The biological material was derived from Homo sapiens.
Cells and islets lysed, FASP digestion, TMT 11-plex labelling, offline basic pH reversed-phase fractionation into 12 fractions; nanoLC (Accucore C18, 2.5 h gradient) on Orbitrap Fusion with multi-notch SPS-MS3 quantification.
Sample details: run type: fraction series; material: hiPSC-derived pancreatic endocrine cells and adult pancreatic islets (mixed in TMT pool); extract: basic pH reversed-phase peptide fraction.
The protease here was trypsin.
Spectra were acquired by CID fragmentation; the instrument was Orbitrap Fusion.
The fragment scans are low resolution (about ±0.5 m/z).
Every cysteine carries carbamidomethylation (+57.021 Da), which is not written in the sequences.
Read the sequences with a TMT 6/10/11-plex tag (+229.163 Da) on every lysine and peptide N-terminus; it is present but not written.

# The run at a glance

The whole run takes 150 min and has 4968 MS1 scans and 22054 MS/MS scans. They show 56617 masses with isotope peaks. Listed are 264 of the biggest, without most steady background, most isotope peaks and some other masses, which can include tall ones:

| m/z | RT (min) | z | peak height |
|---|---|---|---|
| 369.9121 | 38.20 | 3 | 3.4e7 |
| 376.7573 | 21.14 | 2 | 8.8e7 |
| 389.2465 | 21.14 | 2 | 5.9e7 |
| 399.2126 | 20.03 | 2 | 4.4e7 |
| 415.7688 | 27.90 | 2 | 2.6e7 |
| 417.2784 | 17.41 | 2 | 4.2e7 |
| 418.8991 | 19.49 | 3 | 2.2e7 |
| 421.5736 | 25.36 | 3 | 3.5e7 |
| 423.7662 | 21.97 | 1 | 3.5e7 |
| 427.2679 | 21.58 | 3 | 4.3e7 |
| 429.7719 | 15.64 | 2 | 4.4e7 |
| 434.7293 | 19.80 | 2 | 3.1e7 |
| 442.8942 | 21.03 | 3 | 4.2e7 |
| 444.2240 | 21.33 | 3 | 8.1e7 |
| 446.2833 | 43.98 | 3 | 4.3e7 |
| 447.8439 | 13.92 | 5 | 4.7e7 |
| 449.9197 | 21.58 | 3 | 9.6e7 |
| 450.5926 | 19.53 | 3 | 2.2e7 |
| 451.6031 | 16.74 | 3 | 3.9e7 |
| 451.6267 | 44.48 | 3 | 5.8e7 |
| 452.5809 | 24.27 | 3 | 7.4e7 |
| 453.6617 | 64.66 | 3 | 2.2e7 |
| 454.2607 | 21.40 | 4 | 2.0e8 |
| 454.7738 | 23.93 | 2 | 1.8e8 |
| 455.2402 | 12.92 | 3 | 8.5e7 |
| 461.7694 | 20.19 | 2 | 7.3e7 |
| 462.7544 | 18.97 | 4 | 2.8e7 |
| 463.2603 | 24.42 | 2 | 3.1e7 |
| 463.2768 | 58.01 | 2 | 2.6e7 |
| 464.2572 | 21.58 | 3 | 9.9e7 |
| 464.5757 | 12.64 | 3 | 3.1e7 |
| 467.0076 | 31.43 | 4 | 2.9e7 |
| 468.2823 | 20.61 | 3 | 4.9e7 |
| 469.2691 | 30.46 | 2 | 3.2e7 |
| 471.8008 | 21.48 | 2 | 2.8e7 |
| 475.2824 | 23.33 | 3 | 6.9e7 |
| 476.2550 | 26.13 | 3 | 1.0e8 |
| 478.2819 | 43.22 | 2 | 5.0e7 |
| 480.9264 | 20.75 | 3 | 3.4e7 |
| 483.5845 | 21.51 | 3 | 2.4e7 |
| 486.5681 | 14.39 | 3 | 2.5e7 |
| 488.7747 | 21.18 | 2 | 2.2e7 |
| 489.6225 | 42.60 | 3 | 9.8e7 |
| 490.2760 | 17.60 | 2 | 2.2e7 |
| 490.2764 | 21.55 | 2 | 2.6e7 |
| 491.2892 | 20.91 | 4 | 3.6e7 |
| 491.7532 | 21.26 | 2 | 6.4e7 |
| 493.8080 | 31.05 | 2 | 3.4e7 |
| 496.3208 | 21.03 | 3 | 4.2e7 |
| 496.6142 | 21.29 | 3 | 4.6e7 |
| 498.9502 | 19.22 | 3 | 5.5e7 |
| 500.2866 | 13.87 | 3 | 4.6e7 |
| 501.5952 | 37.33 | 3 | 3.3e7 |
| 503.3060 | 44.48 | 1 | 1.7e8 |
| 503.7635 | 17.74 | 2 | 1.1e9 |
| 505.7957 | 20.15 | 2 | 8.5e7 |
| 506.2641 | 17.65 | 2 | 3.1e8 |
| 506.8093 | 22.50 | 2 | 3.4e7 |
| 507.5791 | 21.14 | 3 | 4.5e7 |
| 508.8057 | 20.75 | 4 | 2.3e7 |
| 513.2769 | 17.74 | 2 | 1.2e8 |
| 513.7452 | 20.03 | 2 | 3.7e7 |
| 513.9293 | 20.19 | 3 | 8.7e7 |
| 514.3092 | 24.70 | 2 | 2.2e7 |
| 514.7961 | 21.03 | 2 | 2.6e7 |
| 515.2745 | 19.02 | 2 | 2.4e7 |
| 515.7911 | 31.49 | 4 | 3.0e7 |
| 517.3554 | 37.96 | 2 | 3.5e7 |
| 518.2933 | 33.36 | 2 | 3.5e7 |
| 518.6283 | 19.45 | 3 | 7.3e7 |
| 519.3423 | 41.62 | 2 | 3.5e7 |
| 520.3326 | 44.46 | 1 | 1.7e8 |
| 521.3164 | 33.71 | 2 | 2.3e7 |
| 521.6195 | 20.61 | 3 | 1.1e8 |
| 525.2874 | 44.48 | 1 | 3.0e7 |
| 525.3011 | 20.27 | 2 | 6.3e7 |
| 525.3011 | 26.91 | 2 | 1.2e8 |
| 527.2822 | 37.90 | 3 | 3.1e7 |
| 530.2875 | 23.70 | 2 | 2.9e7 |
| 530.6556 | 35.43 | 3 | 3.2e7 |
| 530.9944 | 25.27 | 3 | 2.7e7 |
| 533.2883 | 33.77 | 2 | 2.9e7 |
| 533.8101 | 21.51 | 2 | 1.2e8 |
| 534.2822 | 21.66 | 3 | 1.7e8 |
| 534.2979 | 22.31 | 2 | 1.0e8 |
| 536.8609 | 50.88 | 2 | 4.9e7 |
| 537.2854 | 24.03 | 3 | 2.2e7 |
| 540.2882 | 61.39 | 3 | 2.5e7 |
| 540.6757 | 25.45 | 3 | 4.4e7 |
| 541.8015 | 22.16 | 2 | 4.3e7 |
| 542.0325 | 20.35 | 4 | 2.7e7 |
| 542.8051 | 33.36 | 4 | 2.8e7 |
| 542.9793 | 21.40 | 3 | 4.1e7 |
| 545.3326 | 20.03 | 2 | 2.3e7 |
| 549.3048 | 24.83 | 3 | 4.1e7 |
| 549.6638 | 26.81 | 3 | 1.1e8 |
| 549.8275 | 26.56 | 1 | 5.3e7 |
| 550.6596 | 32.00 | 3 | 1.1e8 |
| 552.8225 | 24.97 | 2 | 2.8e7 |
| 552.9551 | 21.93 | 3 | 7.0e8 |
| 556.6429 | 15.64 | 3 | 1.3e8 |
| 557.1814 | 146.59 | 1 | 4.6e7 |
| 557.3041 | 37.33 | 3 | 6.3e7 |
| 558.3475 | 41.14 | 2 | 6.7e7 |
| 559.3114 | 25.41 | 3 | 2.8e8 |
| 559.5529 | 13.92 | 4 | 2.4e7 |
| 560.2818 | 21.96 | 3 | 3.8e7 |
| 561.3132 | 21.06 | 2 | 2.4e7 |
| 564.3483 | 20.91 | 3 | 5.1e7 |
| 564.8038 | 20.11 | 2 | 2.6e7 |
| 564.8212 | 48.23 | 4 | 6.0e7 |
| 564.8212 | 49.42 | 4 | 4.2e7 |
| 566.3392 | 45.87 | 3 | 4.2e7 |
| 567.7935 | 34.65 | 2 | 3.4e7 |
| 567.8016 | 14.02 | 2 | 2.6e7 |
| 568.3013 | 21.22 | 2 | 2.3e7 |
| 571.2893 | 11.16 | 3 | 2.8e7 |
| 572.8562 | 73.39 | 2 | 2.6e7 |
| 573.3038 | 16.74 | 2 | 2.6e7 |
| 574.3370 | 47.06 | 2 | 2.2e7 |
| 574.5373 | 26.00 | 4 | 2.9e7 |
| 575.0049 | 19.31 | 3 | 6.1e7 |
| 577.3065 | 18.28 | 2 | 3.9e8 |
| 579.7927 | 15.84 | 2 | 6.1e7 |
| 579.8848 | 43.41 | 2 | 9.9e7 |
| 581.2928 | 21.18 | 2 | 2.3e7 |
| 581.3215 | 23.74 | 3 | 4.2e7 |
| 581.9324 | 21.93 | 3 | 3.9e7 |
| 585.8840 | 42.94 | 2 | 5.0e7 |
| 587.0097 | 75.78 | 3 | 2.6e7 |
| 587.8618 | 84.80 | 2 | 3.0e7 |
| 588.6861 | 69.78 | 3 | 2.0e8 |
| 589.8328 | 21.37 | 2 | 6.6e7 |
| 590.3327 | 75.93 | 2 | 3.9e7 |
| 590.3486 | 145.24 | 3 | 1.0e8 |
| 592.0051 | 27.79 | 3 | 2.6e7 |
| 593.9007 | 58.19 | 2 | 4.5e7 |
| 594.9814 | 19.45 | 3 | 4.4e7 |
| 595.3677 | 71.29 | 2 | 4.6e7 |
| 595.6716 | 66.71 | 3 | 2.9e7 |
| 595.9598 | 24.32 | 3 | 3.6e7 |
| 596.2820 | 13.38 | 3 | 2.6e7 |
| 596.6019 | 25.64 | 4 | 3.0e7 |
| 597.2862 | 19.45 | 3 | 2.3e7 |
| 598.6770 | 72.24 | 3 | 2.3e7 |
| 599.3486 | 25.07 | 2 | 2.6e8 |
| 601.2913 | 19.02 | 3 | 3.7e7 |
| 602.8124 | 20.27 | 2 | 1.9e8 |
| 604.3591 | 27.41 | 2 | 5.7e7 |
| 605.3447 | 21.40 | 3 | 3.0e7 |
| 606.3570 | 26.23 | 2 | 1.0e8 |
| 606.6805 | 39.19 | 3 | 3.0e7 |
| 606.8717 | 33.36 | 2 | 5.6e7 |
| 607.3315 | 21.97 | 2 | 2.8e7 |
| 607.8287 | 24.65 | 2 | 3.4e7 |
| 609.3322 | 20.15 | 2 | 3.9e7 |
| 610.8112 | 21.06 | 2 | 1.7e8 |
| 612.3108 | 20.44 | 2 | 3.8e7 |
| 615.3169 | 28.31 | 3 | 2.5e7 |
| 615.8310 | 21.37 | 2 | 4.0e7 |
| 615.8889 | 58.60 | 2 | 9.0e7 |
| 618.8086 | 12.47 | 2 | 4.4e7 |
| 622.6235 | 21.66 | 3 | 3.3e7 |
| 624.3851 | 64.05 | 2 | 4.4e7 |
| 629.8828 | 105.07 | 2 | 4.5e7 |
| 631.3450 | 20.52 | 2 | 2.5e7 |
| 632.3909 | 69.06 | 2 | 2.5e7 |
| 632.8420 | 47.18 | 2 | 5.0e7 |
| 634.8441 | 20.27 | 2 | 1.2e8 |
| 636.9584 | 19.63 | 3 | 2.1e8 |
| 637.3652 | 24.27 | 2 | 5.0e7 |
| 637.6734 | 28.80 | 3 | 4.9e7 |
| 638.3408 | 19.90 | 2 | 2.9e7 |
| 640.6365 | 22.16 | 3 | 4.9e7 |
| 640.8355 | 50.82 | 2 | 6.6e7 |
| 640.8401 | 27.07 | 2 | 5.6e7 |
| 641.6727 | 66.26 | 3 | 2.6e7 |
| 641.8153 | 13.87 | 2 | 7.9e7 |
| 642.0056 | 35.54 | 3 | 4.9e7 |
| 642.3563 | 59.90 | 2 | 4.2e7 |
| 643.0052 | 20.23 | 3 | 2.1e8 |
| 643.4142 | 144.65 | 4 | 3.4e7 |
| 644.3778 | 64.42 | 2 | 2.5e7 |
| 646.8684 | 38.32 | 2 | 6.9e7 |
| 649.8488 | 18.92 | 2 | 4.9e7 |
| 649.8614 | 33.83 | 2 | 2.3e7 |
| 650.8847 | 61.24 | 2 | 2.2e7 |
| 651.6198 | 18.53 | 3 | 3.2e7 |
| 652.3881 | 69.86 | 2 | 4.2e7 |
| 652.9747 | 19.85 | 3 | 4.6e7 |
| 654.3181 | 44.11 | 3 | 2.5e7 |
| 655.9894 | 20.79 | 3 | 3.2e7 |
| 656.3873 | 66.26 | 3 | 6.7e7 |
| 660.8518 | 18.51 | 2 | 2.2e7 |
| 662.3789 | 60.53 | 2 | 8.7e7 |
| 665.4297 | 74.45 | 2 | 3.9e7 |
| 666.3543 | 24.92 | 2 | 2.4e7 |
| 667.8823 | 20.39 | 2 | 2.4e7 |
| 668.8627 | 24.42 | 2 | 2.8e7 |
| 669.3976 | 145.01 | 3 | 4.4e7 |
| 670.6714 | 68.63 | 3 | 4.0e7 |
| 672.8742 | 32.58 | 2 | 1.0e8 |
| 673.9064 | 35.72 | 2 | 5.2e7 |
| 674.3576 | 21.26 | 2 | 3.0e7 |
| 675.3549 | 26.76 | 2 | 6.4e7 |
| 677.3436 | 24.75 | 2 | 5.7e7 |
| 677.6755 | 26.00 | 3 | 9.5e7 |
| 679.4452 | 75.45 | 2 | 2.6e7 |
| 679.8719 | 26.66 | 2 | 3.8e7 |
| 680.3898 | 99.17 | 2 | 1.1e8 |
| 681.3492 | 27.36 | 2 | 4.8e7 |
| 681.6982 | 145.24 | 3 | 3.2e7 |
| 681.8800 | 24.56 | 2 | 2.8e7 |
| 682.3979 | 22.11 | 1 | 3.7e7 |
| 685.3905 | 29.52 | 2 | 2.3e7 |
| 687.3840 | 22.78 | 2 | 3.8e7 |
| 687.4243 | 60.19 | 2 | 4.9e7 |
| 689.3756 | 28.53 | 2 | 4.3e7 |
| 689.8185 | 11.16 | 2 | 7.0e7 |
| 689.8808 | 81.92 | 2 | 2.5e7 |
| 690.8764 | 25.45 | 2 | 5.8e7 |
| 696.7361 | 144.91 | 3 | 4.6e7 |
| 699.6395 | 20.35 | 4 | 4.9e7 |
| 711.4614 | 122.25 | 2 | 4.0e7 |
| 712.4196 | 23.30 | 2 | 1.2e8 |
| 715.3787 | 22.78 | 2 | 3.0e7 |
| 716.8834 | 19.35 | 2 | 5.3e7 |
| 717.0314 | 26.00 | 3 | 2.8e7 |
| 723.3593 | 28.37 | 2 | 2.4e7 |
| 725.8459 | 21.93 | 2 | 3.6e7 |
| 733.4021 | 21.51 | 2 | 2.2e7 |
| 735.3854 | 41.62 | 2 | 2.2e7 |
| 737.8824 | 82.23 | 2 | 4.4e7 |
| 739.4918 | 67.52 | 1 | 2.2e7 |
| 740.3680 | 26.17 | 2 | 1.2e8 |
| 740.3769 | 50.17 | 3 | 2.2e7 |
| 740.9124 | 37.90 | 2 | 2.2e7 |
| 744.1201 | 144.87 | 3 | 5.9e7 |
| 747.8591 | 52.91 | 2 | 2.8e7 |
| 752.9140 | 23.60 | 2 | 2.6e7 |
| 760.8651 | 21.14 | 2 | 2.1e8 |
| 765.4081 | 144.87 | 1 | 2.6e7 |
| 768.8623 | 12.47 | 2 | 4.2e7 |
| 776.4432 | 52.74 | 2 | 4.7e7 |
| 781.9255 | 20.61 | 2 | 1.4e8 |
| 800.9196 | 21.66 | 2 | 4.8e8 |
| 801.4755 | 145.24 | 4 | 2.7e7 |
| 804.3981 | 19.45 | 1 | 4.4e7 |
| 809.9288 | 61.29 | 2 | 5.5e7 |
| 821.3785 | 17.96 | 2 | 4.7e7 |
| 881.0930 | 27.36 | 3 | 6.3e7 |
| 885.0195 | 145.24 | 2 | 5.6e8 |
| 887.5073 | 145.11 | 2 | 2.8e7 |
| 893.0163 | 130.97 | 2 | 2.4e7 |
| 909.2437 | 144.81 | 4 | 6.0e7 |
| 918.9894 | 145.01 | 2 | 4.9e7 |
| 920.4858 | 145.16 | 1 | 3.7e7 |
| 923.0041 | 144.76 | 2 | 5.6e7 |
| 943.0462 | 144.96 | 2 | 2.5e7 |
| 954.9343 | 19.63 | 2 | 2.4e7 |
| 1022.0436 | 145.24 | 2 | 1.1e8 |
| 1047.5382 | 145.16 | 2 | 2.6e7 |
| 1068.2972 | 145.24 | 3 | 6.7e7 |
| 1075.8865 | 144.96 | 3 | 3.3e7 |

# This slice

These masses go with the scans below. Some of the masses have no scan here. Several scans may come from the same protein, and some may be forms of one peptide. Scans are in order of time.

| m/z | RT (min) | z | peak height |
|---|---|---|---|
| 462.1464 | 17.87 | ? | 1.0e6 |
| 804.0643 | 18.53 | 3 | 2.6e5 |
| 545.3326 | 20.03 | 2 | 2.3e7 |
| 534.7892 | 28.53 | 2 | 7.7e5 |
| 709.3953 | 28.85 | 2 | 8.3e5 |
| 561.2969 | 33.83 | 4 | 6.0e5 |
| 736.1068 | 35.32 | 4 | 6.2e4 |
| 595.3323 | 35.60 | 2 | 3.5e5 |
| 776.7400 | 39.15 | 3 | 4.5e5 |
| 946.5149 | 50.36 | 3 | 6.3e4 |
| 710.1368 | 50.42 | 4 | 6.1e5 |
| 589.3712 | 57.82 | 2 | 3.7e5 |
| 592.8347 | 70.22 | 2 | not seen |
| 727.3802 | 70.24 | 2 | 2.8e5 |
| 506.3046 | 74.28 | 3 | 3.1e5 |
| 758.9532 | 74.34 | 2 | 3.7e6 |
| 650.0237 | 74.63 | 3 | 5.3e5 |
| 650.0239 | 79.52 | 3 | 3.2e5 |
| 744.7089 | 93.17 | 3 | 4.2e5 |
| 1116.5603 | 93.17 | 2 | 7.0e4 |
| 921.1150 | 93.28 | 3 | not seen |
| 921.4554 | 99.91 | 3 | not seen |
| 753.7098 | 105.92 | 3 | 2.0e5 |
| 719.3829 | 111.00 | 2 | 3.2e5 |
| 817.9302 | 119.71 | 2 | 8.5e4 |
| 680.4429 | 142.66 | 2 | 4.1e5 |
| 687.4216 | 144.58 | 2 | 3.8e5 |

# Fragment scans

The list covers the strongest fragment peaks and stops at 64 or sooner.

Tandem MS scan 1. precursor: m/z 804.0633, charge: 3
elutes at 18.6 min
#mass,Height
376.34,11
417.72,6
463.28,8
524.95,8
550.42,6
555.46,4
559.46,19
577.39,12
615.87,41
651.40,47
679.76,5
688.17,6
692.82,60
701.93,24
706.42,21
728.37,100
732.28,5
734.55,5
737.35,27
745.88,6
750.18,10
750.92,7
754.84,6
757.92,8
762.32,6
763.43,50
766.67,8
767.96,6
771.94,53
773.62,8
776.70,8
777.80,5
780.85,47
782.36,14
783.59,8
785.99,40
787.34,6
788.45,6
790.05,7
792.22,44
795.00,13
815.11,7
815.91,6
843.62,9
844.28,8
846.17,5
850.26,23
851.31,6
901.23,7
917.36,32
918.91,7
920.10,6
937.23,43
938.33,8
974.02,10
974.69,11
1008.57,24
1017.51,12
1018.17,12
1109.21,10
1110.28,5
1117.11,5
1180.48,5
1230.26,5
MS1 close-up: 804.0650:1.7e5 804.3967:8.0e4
Top hit: DHGSSSTSELATASSGENSK
Reliability: very strong
Protein: Zinc finger CCCH domain-containing protein 6 (ZC3H6, P61129)
Fragment assignments: 376.34 = y1, 463.28 = y2, 577.39 = y3, 706.42 = y4, 763.43 = y5, 1008.57 = y8, 555.46 = y9^2, 1180.48 = y10, 615.87 = b10^2, 651.40 = b11^2, 701.93 = b12^2, 737.35 = b13^2, 780.85 = b14^2, 917.36 = b17^2, 974.69 = b18^2, 1018.17 = b19^2, 782.36 = b6-H2O, 692.82 = b12-H2O^2, 728.37 = b13-H2O^2, 771.94 = b14-H2O^2, 559.46 = b9^2 or y3-H2O

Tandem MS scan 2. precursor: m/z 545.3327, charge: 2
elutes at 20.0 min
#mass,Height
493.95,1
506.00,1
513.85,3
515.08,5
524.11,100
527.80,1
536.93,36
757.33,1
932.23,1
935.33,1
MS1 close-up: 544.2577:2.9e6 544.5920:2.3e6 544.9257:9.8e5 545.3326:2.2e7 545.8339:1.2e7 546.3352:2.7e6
Top hit: SLIDRTR
Reliability: weak
Protein: U5 small nuclear ribonucleoprotein 200 kDa helicase (SNRNP200, O75643), if the peptide is right
Fragment assignments: 515.08 = a3

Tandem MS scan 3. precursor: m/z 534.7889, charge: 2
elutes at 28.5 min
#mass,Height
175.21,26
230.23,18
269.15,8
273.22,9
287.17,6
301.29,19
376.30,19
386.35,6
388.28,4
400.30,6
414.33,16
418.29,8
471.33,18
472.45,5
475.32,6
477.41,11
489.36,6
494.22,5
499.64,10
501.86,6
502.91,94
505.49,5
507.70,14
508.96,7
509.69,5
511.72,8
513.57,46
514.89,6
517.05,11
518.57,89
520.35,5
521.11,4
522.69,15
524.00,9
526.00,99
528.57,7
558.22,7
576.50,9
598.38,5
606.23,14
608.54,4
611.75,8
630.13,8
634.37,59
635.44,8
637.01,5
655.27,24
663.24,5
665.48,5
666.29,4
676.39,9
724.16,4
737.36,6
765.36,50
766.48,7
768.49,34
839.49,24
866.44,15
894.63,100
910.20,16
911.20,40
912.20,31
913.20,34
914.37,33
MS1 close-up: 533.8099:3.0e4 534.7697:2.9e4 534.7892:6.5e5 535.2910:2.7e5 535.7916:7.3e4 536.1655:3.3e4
Top hit: ALGYMER
Reliability: very strong
Protein: General transcription factor 3C polypeptide 3 (GTF3C3, Q9Y5Q9)
Fragment assignments: 175.21 = y1, 598.38 = y4, 655.27 = y5, 768.49 = y6, 301.29 = b1, 414.33 = b2, 471.33 = b3, 634.37 = b4, 765.36 = b5, 894.63 = b6, 287.17 = y2-NH3, 418.29 = y3-NH3, 273.22 = a1, 386.35 = a2, 526.00 = precursor-H2O^2, 472.45 = b3+i, 635.44 = b4+i, 766.48 = b5+i

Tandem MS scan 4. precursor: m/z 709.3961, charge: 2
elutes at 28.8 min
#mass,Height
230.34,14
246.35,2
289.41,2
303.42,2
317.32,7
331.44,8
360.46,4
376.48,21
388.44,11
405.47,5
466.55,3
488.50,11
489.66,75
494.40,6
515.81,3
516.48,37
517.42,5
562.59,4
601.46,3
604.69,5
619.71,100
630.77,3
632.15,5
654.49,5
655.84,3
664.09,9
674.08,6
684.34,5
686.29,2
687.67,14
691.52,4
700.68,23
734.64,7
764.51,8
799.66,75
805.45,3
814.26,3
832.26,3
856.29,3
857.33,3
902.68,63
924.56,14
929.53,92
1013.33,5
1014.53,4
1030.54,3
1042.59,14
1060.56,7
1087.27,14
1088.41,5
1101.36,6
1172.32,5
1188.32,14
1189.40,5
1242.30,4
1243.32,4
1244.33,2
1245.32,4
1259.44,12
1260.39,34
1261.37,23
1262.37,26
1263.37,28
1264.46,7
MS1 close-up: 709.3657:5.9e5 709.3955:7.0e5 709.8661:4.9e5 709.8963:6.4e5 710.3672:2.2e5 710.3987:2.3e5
Top hit: SAQPADGWK
Reliability: very strong
Protein: GTP cyclohydrolase 1 (GCH1, P30793)
Fragment assignments: 376.48 = y1, 562.59 = y2, 619.71 = y3, 734.64 = y4, 902.68 = y6, 317.32 = b1, 388.44 = b2, 516.48 = b3, 799.66 = b6, 1042.59 = b8, 601.46 = y3-H2O, 289.41 = a1, 360.46 = a2, 488.50 = a3, 700.68 = precursor-H2O^2, 517.42 = b3+i

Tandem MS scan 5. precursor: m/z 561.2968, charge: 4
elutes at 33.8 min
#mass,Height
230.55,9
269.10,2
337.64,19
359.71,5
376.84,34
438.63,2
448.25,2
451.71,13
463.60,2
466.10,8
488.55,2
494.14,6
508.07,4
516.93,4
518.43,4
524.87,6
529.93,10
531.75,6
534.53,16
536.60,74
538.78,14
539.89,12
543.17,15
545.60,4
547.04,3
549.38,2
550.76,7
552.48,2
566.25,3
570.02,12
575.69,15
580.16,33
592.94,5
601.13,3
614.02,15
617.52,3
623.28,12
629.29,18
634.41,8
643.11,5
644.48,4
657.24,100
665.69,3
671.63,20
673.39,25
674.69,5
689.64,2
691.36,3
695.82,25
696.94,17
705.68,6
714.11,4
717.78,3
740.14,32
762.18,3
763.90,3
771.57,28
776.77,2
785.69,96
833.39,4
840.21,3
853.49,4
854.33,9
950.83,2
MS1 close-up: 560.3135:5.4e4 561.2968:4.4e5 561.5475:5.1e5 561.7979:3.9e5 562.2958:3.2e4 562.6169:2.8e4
Top hit: LSTLTRPCPGPCHCK
Reliability: very strong
Protein: Kinesin-like protein KIF1A (KIF1A, Q12756)
Fragment assignments: 536.60 = y2, 673.39 = y3, 833.39 = y4, 543.17 = y7^2, 671.63 = y9^2, 644.48 = b4, 451.71 = b6^2, 580.16 = b8^2, 657.24 = b10^2, 785.69 = b12^2, 854.33 = b13^2, 570.02 = b13^3, 623.28 = y8^2 or b14^3

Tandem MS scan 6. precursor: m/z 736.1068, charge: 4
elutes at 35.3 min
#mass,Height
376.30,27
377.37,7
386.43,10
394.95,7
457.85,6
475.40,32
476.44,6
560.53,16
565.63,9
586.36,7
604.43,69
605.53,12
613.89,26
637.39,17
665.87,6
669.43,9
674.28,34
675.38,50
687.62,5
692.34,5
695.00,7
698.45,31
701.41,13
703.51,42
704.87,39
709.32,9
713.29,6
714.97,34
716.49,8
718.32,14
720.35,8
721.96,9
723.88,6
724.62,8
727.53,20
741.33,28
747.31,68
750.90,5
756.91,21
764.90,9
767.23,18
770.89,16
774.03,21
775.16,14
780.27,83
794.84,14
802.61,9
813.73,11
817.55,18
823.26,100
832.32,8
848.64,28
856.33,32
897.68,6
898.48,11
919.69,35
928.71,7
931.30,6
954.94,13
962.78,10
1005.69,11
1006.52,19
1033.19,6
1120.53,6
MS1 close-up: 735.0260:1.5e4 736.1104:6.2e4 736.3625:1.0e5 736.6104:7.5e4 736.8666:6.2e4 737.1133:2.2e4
Top hit: GASDNPCSEVYHGPHANSEVEVK
Reliability: very strong
Protein: Carboxypeptidase A4 (CPA4, Q9UI42)
Fragment assignments: 376.30 = y1, 475.40 = y2, 604.43 = y3, 703.51 = y4, 698.45 = y11^2, 767.23 = y12^2, 848.64 = y13^2, 962.78 = y15^2, 724.62 = y17^3, 756.91 = y18^3, 794.84 = y19^3, 674.28 = b5, 774.03 = b12^2, 802.61 = b13^2, 954.94 = b16^2, 675.38 = b17^3, 747.31 = b19^3, 780.27 = b20^3, 823.26 = b21^3, 586.36 = y3-H2O, 764.90 = b12-H2O^2, 919.69 = b15^2 or y6, 377.37 = y1+i, 476.44 = y2+i, 605.53 = y3+i

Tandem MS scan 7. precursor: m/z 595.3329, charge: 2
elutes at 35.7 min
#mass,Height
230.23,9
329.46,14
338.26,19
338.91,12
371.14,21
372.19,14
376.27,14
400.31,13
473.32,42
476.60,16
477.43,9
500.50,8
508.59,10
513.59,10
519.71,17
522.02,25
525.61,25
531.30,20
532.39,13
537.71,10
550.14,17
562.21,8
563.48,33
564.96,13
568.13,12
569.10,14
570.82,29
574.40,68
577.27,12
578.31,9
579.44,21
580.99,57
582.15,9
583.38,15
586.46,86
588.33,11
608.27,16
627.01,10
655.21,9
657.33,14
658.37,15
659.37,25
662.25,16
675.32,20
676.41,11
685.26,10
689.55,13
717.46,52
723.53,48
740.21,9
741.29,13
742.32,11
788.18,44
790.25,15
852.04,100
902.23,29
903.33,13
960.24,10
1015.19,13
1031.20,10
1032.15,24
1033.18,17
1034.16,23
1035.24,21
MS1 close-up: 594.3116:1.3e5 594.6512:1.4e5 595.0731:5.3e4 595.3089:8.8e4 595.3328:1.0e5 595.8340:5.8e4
Top hit: GLMGEANIR
Reliability: very strong
Protein: General transcription factor 3C polypeptide 3 (GTF3C3, Q9Y5Q9)
Fragment assignments: 473.32 = y4, 659.37 = y6, 790.25 = y7, 400.31 = b2, 531.30 = b3, 588.33 = b4, 717.46 = b5, 788.18 = b6, 586.46 = precursor-H2O^2

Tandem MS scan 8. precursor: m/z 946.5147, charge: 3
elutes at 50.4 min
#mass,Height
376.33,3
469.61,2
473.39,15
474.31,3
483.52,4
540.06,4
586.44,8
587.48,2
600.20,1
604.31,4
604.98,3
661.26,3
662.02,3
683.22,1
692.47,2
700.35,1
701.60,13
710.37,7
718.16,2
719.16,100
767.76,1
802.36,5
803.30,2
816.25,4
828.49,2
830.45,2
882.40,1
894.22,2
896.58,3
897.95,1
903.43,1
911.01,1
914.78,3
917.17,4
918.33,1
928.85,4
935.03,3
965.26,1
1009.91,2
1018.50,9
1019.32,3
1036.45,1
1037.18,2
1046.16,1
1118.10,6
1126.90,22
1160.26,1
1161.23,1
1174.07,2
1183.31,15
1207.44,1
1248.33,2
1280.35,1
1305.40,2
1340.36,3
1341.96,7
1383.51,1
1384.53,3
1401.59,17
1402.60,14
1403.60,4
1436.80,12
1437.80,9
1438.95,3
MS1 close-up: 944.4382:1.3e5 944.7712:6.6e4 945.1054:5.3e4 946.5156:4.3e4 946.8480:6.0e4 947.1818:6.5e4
Top hit: IKQHLENDPGSNEDTDIPK
Reliability: very strong
Protein: Thioredoxin-like protein 1 (TXNL1, O43396)
Fragment assignments: 376.33 = y1, 473.39 = y2, 586.44 = y3, 802.36 = y5, 1401.59 = y11, 483.52 = b4^2, 540.06 = b5^2, 604.31 = b6^2, 1436.80 = b8, 719.16 = b8^2, 896.58 = b12^2, 1018.50 = b14^2, 1126.90 = b16^2, 1183.31 = b17^2, 692.47 = y11-H2O^2, 830.45 = b11-H2O^2, 701.60 = y11^2 or y4, 474.31 = y2+i, 587.48 = y3+i, 803.30 = y5+i, 1402.60 = y11+i, 1437.80 = b8+i

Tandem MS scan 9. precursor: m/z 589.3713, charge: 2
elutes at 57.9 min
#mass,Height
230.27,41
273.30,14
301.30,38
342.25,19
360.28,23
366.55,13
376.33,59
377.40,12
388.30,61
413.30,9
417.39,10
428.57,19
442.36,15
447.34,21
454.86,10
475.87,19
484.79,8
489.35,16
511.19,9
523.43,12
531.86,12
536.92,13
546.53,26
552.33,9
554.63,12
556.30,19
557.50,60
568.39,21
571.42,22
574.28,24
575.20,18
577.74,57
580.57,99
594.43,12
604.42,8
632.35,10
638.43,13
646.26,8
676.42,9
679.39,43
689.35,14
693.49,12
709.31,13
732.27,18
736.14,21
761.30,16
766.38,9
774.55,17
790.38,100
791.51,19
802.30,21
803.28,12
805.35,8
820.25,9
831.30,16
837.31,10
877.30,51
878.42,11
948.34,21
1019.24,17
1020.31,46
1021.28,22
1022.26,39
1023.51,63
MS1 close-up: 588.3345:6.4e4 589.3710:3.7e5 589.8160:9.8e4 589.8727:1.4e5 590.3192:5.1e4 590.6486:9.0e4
Top hit: ASPFGIK
Reliability: very strong
Protein: Capping protein-inhibiting regulator of actin dynamics (CRACD, Q6ZU35)
Fragment assignments: 376.33 = y1, 489.35 = y2, 546.53 = y3, 693.49 = y4, 790.38 = y5, 877.30 = y6, 301.30 = b1, 388.30 = b2, 632.35 = b4, 689.35 = b5, 273.30 = a1, 360.28 = a2, 580.57 = precursor-H2O^2, 377.40 = y1+i, 791.51 = y5+i, 878.42 = y6+i

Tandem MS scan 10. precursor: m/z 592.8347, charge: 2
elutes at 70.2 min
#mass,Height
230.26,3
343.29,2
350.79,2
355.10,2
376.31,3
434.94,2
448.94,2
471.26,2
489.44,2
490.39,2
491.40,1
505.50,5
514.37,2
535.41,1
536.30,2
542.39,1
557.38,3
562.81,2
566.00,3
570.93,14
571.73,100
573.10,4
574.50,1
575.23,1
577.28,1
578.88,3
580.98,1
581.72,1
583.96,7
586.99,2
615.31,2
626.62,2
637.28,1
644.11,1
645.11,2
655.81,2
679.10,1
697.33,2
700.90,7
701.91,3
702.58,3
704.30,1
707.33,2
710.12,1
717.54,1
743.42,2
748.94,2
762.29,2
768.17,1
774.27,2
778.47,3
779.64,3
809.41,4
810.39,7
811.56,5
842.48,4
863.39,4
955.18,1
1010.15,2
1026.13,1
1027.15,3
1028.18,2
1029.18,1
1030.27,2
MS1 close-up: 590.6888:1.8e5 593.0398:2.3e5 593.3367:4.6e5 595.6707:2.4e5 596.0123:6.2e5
Top hit: LGNTFTFR
Reliability: strong
Protein: Kinesin-like protein KIF1A (KIF1A, Q12756)
Fragment assignments: 842.48 = y7, 762.29 = b5, 863.39 = b6, 583.96 = precursor-H2O^2

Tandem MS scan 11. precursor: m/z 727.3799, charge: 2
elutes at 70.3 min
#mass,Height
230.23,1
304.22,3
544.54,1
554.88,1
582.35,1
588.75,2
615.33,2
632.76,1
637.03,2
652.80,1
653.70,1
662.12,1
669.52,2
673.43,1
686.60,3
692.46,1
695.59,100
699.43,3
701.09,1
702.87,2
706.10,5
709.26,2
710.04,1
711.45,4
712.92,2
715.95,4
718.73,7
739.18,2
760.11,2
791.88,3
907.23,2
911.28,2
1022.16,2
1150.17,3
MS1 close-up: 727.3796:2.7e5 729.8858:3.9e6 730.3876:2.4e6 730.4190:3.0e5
Top hit: TNVALMCM(+15.99)LR
Reliability: very weak
Other contenders: TNVALM(+15.99)CMLR (very weak)
The fragments leave the site open.
Protein: U5 small nuclear ribonucleoprotein 200 kDa helicase (SNRNP200, O75643), if the peptide is right
Fragment assignments for the leading candidate: 711.45 = b5-NH3

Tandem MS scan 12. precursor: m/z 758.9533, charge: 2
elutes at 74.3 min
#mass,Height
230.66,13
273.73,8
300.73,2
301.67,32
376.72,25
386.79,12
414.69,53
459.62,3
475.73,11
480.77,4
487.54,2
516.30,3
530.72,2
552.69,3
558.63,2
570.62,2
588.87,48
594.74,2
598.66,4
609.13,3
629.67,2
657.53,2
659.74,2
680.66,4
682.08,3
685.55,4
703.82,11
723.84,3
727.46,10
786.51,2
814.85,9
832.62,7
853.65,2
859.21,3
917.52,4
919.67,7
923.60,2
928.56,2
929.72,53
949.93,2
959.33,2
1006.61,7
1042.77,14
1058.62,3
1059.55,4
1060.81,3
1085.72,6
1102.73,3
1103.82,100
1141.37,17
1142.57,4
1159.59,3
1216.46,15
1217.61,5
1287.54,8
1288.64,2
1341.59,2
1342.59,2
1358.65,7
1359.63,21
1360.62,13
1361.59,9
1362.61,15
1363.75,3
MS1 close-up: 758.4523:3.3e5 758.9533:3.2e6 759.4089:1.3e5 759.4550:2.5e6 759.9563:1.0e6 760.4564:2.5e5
Top hit: ALPSSEDLVK
Reliability: very strong
Protein: Dynamin-like GTPase OPA1, mitochondrial (OPA1, O60313)
Fragment assignments: 376.72 = y1, 475.73 = y2, 588.87 = y3, 703.82 = y4, 832.62 = y5, 919.67 = y6, 1006.61 = y7, 1103.82 = y8, 552.69 = y8^2, 609.13 = y9^2, 301.67 = b1, 414.69 = b2, 598.66 = b4, 685.55 = b5, 929.72 = b7, 1042.77 = b8, 1085.72 = y8-H2O, 814.85 = b6 or y5-H2O

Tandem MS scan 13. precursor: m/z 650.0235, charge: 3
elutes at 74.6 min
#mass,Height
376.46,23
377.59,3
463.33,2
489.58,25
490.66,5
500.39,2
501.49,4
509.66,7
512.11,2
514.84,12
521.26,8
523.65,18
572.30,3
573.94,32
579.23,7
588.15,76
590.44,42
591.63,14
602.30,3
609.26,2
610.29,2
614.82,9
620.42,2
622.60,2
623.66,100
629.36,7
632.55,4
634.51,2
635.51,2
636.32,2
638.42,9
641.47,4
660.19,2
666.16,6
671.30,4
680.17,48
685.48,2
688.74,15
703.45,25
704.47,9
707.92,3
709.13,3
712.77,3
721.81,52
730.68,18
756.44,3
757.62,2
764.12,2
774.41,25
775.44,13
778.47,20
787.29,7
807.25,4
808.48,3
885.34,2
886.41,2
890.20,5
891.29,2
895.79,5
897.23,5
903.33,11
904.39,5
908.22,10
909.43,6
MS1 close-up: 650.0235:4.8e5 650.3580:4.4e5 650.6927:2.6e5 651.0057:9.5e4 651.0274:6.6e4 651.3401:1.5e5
Top hit: GGNN(+0.98)SFTHEALTLK
Reliability: weak
Other contenders: GGN(+0.98)NSFTHEALTLK (very weak)
The fragments leave the site open.
Protein: Signal recognition particle receptor subunit alpha (SRPRA, P08240)
Fragment assignments for the leading candidate: 376.46 = y1, 590.44 = y3, 703.45 = y4, 774.41 = y5, 903.33 = y6, 521.26 = y7^2, 688.74 = y10^2, 660.19 = b5, 807.25 = b6, 908.22 = b7, 523.65 = b8^2, 588.15 = b9^2, 623.66 = b10^2, 680.17 = b11^2, 730.68 = b12^2, 685.48 = y4-H2O, 756.44 = y5-H2O, 377.59 = y1+i, 591.63 = y3+i, 704.47 = y4+i, 757.62 = y5-H2O+i, 775.44 = y5+i, 904.39 = y6+i

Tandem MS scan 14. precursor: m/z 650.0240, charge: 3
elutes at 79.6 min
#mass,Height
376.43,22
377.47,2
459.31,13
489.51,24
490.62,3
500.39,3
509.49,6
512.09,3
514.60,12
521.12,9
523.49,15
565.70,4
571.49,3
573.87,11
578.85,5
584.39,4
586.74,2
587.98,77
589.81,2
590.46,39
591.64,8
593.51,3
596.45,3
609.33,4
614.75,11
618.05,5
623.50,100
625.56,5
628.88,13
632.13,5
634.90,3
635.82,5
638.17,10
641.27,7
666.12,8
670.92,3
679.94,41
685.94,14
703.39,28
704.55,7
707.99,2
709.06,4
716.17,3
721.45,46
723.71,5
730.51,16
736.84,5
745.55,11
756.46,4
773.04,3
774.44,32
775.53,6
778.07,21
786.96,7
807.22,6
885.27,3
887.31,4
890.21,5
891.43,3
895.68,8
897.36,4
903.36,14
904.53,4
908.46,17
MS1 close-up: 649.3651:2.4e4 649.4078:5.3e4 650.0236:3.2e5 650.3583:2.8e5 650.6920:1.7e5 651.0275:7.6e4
Top hit: GGN(+0.98)NSFTHEALTLK
Reliability: strong
Protein: Signal recognition particle receptor subunit alpha (SRPRA, P08240)
Fragment assignments: 376.43 = y1, 489.51 = y2, 590.46 = y3, 703.39 = y4, 774.44 = y5, 521.12 = y7^2, 745.55 = y11^2, 459.31 = b3, 908.46 = b7, 523.49 = b8^2, 587.98 = b9^2, 623.50 = b10^2, 679.94 = b11^2, 730.51 = b12^2, 721.45 = b12-H2O^2, 778.07 = b13-H2O^2, 377.47 = y1+i, 490.62 = y2+i, 591.64 = y3+i, 704.55 = y4+i, 775.53 = y5+i

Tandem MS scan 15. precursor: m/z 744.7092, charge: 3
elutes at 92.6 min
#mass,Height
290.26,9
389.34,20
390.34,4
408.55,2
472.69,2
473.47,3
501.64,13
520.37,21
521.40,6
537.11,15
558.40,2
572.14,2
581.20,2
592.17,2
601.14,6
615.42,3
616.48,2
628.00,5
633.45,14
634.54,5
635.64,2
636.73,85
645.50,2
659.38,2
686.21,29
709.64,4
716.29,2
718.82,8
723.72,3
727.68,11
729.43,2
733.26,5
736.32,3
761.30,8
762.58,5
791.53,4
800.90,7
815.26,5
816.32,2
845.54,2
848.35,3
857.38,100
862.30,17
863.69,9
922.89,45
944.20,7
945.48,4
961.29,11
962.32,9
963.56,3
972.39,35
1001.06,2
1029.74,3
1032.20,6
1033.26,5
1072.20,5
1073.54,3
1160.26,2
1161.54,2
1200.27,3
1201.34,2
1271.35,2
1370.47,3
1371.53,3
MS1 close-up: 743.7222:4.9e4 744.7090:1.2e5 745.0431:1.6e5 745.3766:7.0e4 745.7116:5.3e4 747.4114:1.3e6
Top hit: EQAGEAEGAQAVTQLMVDR
Reliability: very strong
Protein: AP-3 complex subunit delta-1 (AP3D1, O14617)
Fragment assignments: 290.26 = y2, 389.34 = y3, 520.37 = y4, 633.45 = y5, 761.30 = y6, 862.30 = y7, 961.29 = y8, 558.40 = b3, 815.26 = b6, 537.11 = b9^2, 636.73 = b11^2, 1370.47 = b12, 686.21 = b12^2, 857.38 = b15^2, 922.89 = b16^2, 972.39 = b17^2, 727.68 = b13-H2O^2 or b13-NH3^2, 390.34 = y3+i, 521.40 = y4+i, 634.54 = y5+i, 816.32 = b6+i, 1371.53 = b12+i

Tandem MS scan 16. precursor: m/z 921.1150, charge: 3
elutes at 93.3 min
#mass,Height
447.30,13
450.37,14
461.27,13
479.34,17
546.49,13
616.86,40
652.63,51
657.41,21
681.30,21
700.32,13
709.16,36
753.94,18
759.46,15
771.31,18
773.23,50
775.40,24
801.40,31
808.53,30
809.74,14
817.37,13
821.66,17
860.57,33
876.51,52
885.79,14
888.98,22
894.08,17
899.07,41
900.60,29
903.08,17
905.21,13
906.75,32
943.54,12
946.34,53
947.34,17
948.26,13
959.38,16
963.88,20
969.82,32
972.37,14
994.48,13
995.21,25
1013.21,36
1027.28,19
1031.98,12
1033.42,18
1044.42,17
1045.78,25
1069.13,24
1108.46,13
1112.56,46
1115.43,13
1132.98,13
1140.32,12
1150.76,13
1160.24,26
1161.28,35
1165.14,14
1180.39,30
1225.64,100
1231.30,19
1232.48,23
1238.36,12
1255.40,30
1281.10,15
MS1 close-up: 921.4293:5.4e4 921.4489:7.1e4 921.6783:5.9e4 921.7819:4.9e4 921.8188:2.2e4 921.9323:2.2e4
Top hit: GCPLNQQIDFQAFHTNAEGTGAR
Reliability: very strong
Protein: Repulsive guidance molecule A (RGMA, Q96B86)
Fragment assignments: 1013.21 = y10, 1160.24 = y11, 1231.30 = y12, 753.94 = y14^2, 771.31 = b5, 899.07 = b6, 1027.28 = b7, 1140.32 = b8, 1255.40 = b9, 801.40 = b12^2, 943.54 = b14^2, 1150.76 = b18^2, 995.21 = y10-H2O, 1238.36 = b9-NH3 or y22^2

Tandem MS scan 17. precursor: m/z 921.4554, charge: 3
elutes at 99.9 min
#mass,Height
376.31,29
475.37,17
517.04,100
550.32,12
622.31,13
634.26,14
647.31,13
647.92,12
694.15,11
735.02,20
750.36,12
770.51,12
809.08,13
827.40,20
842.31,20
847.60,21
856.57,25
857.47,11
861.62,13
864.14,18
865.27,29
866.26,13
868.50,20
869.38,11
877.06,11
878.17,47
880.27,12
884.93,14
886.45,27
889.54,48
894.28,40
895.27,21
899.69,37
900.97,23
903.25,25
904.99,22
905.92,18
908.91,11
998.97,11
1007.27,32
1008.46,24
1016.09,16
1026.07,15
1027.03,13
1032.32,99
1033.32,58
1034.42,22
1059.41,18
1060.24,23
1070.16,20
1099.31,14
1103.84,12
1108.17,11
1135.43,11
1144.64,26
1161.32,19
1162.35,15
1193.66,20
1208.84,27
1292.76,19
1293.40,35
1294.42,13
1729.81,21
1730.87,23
Top hit: no reliable match

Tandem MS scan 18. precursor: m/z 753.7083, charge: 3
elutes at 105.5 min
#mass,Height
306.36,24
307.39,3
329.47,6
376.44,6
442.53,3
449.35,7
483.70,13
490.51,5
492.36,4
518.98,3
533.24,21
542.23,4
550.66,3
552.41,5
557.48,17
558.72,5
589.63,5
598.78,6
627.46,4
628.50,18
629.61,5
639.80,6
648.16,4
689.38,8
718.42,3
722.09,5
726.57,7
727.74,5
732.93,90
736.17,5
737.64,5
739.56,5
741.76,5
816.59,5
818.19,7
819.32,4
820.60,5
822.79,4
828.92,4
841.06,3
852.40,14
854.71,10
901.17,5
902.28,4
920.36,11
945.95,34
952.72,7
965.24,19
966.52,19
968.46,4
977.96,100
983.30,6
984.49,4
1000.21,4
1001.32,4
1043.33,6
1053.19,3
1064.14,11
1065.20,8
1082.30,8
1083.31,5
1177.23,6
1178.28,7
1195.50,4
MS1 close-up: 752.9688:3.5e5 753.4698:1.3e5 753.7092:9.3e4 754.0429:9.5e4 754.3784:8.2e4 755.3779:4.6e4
Top hit: VLDAPGGGSVLVM(+15.99)EHMDMR
Reliability: very strong
Protein: Ketosamine-3-kinase (FN3KRP, Q9HA64)
Fragment assignments: 818.19 = y6, 965.24 = y7, 1064.14 = y8, 557.48 = b3, 628.50 = b4, 983.30 = b9, 1195.50 = b11, 854.71 = b15^2, 920.36 = b16^2, 977.96 = b17^2, 629.61 = b4+i, 819.32 = y6+i, 984.49 = b9+i, 1065.20 = y8+i

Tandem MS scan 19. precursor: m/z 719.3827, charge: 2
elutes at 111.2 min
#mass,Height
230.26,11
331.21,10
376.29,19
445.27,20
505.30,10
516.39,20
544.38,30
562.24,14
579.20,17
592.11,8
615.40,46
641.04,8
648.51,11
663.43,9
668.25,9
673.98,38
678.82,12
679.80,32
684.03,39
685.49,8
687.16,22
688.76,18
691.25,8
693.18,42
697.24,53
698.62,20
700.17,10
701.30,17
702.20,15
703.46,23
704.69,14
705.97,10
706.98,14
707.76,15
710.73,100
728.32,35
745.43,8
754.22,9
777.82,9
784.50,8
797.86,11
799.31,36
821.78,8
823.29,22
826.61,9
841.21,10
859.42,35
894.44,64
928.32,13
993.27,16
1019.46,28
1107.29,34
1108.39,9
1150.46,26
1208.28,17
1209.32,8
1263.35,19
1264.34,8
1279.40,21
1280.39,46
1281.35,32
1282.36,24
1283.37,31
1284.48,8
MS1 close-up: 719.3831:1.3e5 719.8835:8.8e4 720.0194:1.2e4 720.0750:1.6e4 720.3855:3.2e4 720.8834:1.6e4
Top hit: TNVALMCMLR
Reliability: very strong
Protein: U5 small nuclear ribonucleoprotein 200 kDa helicase (SNRNP200, O75643)
Fragment assignments: 579.20 = y4, 823.29 = y6, 894.44 = y7, 993.27 = y8, 1107.29 = y9, 331.21 = b1, 445.27 = b2, 544.38 = b3, 615.40 = b4, 728.32 = b5, 859.42 = b6, 1019.46 = b7, 1150.46 = b8, 562.24 = y4-NH3, 516.39 = a3, 710.73 = precursor-H2O^2, 1108.39 = y9+i

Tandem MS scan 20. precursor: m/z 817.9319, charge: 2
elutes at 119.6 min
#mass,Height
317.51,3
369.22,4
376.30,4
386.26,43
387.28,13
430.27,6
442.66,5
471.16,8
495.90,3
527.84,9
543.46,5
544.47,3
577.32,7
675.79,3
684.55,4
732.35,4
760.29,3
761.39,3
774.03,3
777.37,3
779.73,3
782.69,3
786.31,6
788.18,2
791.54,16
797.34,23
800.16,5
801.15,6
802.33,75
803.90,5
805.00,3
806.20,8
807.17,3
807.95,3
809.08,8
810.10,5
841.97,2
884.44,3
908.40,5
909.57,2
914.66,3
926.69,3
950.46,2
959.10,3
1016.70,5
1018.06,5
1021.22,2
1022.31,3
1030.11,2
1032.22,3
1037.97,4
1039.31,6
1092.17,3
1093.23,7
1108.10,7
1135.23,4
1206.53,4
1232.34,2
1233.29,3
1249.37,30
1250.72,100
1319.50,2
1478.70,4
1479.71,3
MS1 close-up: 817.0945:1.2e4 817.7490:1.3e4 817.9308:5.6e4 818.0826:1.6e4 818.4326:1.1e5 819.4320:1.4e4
Top hit: SLIGCFNLDPNR
Reliability: strong
Protein: THO complex subunit 2 (THOC2, Q8NI27)
Fragment assignments: 386.26 = y3, 430.27 = b2, 543.46 = b3, 760.29 = b5, 1249.37 = b9, 369.22 = y3-NH3, 732.35 = a5, 809.08 = precursor-H2O^2, 387.28 = y3+i

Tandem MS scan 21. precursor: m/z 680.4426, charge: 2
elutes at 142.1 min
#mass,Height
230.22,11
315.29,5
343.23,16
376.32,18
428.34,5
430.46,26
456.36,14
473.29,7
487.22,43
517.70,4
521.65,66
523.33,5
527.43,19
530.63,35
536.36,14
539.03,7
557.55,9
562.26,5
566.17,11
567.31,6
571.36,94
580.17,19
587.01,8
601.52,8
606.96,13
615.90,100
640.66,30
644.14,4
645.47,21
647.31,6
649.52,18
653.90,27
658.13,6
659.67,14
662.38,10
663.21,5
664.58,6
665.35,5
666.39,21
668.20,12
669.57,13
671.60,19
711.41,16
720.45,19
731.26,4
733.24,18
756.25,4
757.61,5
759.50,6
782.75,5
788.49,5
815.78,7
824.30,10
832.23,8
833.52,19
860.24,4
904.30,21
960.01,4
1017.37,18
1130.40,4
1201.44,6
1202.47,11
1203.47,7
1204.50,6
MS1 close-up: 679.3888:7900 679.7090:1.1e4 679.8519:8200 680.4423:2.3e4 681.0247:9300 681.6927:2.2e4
Top hit: LIALAICK
Reliability: very strong
Protein: THO complex subunit 2 (THOC2, Q8NI27)
Fragment assignments: 376.32 = y1, 536.36 = y2, 649.52 = y3, 720.45 = y4, 833.52 = y5, 343.23 = b1, 456.36 = b2, 527.43 = b3, 640.66 = b4, 711.41 = b5, 315.29 = a1, 428.34 = a2, 671.60 = precursor-H2O^2

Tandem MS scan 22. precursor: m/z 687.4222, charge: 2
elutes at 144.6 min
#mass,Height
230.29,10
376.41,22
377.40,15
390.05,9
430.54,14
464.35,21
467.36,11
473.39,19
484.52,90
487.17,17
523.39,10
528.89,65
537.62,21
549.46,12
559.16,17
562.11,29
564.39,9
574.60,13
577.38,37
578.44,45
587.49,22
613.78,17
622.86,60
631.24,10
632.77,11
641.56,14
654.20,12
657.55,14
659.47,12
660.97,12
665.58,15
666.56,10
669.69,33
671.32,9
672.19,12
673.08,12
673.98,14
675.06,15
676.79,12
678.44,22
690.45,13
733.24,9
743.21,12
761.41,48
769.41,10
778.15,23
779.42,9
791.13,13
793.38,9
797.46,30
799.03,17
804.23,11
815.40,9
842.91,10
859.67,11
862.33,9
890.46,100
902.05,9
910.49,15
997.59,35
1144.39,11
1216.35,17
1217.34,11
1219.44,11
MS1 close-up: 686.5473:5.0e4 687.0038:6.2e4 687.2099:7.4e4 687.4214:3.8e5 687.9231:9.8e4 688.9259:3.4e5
Top hit: FSIIAEPLVR
Reliability: very strong
Protein: Retrotransposon-like protein 1 (RTL1, A6NKG5)
Fragment assignments: 484.52 = y4, 797.46 = y7, 910.49 = y8, 997.59 = y9, 464.35 = b2, 577.38 = b3, 690.45 = b4, 761.41 = b5, 890.46 = b6, 467.36 = y4-NH3, 779.42 = y7-H2O, 549.46 = a3, 678.44 = precursor-H2O^2

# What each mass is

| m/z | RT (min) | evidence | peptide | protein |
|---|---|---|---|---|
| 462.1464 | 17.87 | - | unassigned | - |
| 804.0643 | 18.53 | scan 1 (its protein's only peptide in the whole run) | DHGSSSTSELATASSGENSK | ZC3H6 (rests on one peptide) |
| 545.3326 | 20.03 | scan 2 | SLIDRTR (uncertain) | SNRNP200, if the peptide is right |
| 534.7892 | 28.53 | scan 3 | ALGYMER | GTF3C3 |
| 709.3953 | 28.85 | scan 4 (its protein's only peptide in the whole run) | SAQPADGWK | GCH1 (rests on one peptide) |
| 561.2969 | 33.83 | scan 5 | LSTLTRPCPGPCHCK | KIF1A |
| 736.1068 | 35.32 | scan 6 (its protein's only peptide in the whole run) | GASDNPCSEVYHGPHANSEVEVK | CPA4 (rests on one peptide) |
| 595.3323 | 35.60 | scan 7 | GLMGEANIR | GTF3C3 |
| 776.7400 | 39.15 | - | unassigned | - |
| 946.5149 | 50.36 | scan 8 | IKQHLENDPGSNEDTDIPK | TXNL1 |
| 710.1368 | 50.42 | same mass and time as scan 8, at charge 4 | IKQHLENDPGSNEDTDIPK | TXNL1 |
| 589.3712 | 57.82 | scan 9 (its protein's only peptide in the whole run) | ASPFGIK | CRACD (rests on one peptide) |
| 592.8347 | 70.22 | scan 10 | LGNTFTFR | KIF1A |
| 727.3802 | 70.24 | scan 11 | TNVALMCM(+15.99)LR (only a guess) | SNRNP200, if the peptide is right |
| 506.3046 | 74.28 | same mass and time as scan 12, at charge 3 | ALPSSEDLVK | OPA1 |
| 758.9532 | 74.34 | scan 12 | ALPSSEDLVK | OPA1 |
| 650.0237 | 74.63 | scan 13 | GGNN(+0.98)SFTHEALTLK (site uncertain) | SRPRA |
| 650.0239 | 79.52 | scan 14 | GGN(+0.98)NSFTHEALTLK | SRPRA |
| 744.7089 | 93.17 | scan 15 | EQAGEAEGAQAVTQLMVDR | AP3D1 |
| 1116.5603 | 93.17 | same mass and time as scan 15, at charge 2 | EQAGEAEGAQAVTQLMVDR | AP3D1 |
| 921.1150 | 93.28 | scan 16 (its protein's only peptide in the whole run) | GCPLNQQIDFQAFHTNAEGTGAR | RGMA (rests on one peptide) |
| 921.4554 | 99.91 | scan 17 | unassigned | - |
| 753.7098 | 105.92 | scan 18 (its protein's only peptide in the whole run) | VLDAPGGGSVLVM(+15.99)EHMDMR | FN3KRP (rests on one peptide) |
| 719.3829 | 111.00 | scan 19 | TNVALMCMLR | SNRNP200 |
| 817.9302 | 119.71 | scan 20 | SLIGCFNLDPNR | THOC2 |
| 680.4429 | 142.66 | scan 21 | LIALAICK | THOC2 |
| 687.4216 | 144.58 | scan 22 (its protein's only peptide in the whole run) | FSIIAEPLVR | RTL1 (rests on one peptide) |

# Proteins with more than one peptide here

- Scans 3 and 7: 2 peptides of General transcription factor 3C polypeptide 3 (GTF3C3, Q9Y5Q9). These scans cover residues 151-159 and 468-474 of its 886 residues.
- Scans 5 and 10: 2 peptides of Kinesin-like protein KIF1A (KIF1A, Q12756). These scans cover residues 996-1003 and 1118-1132 of its 1690 residues.
- Scans 20 and 21: 2 peptides of THO complex subunit 2 (THOC2, Q8NI27). These scans cover residues 198-209 and 378-385 of its 1593 residues.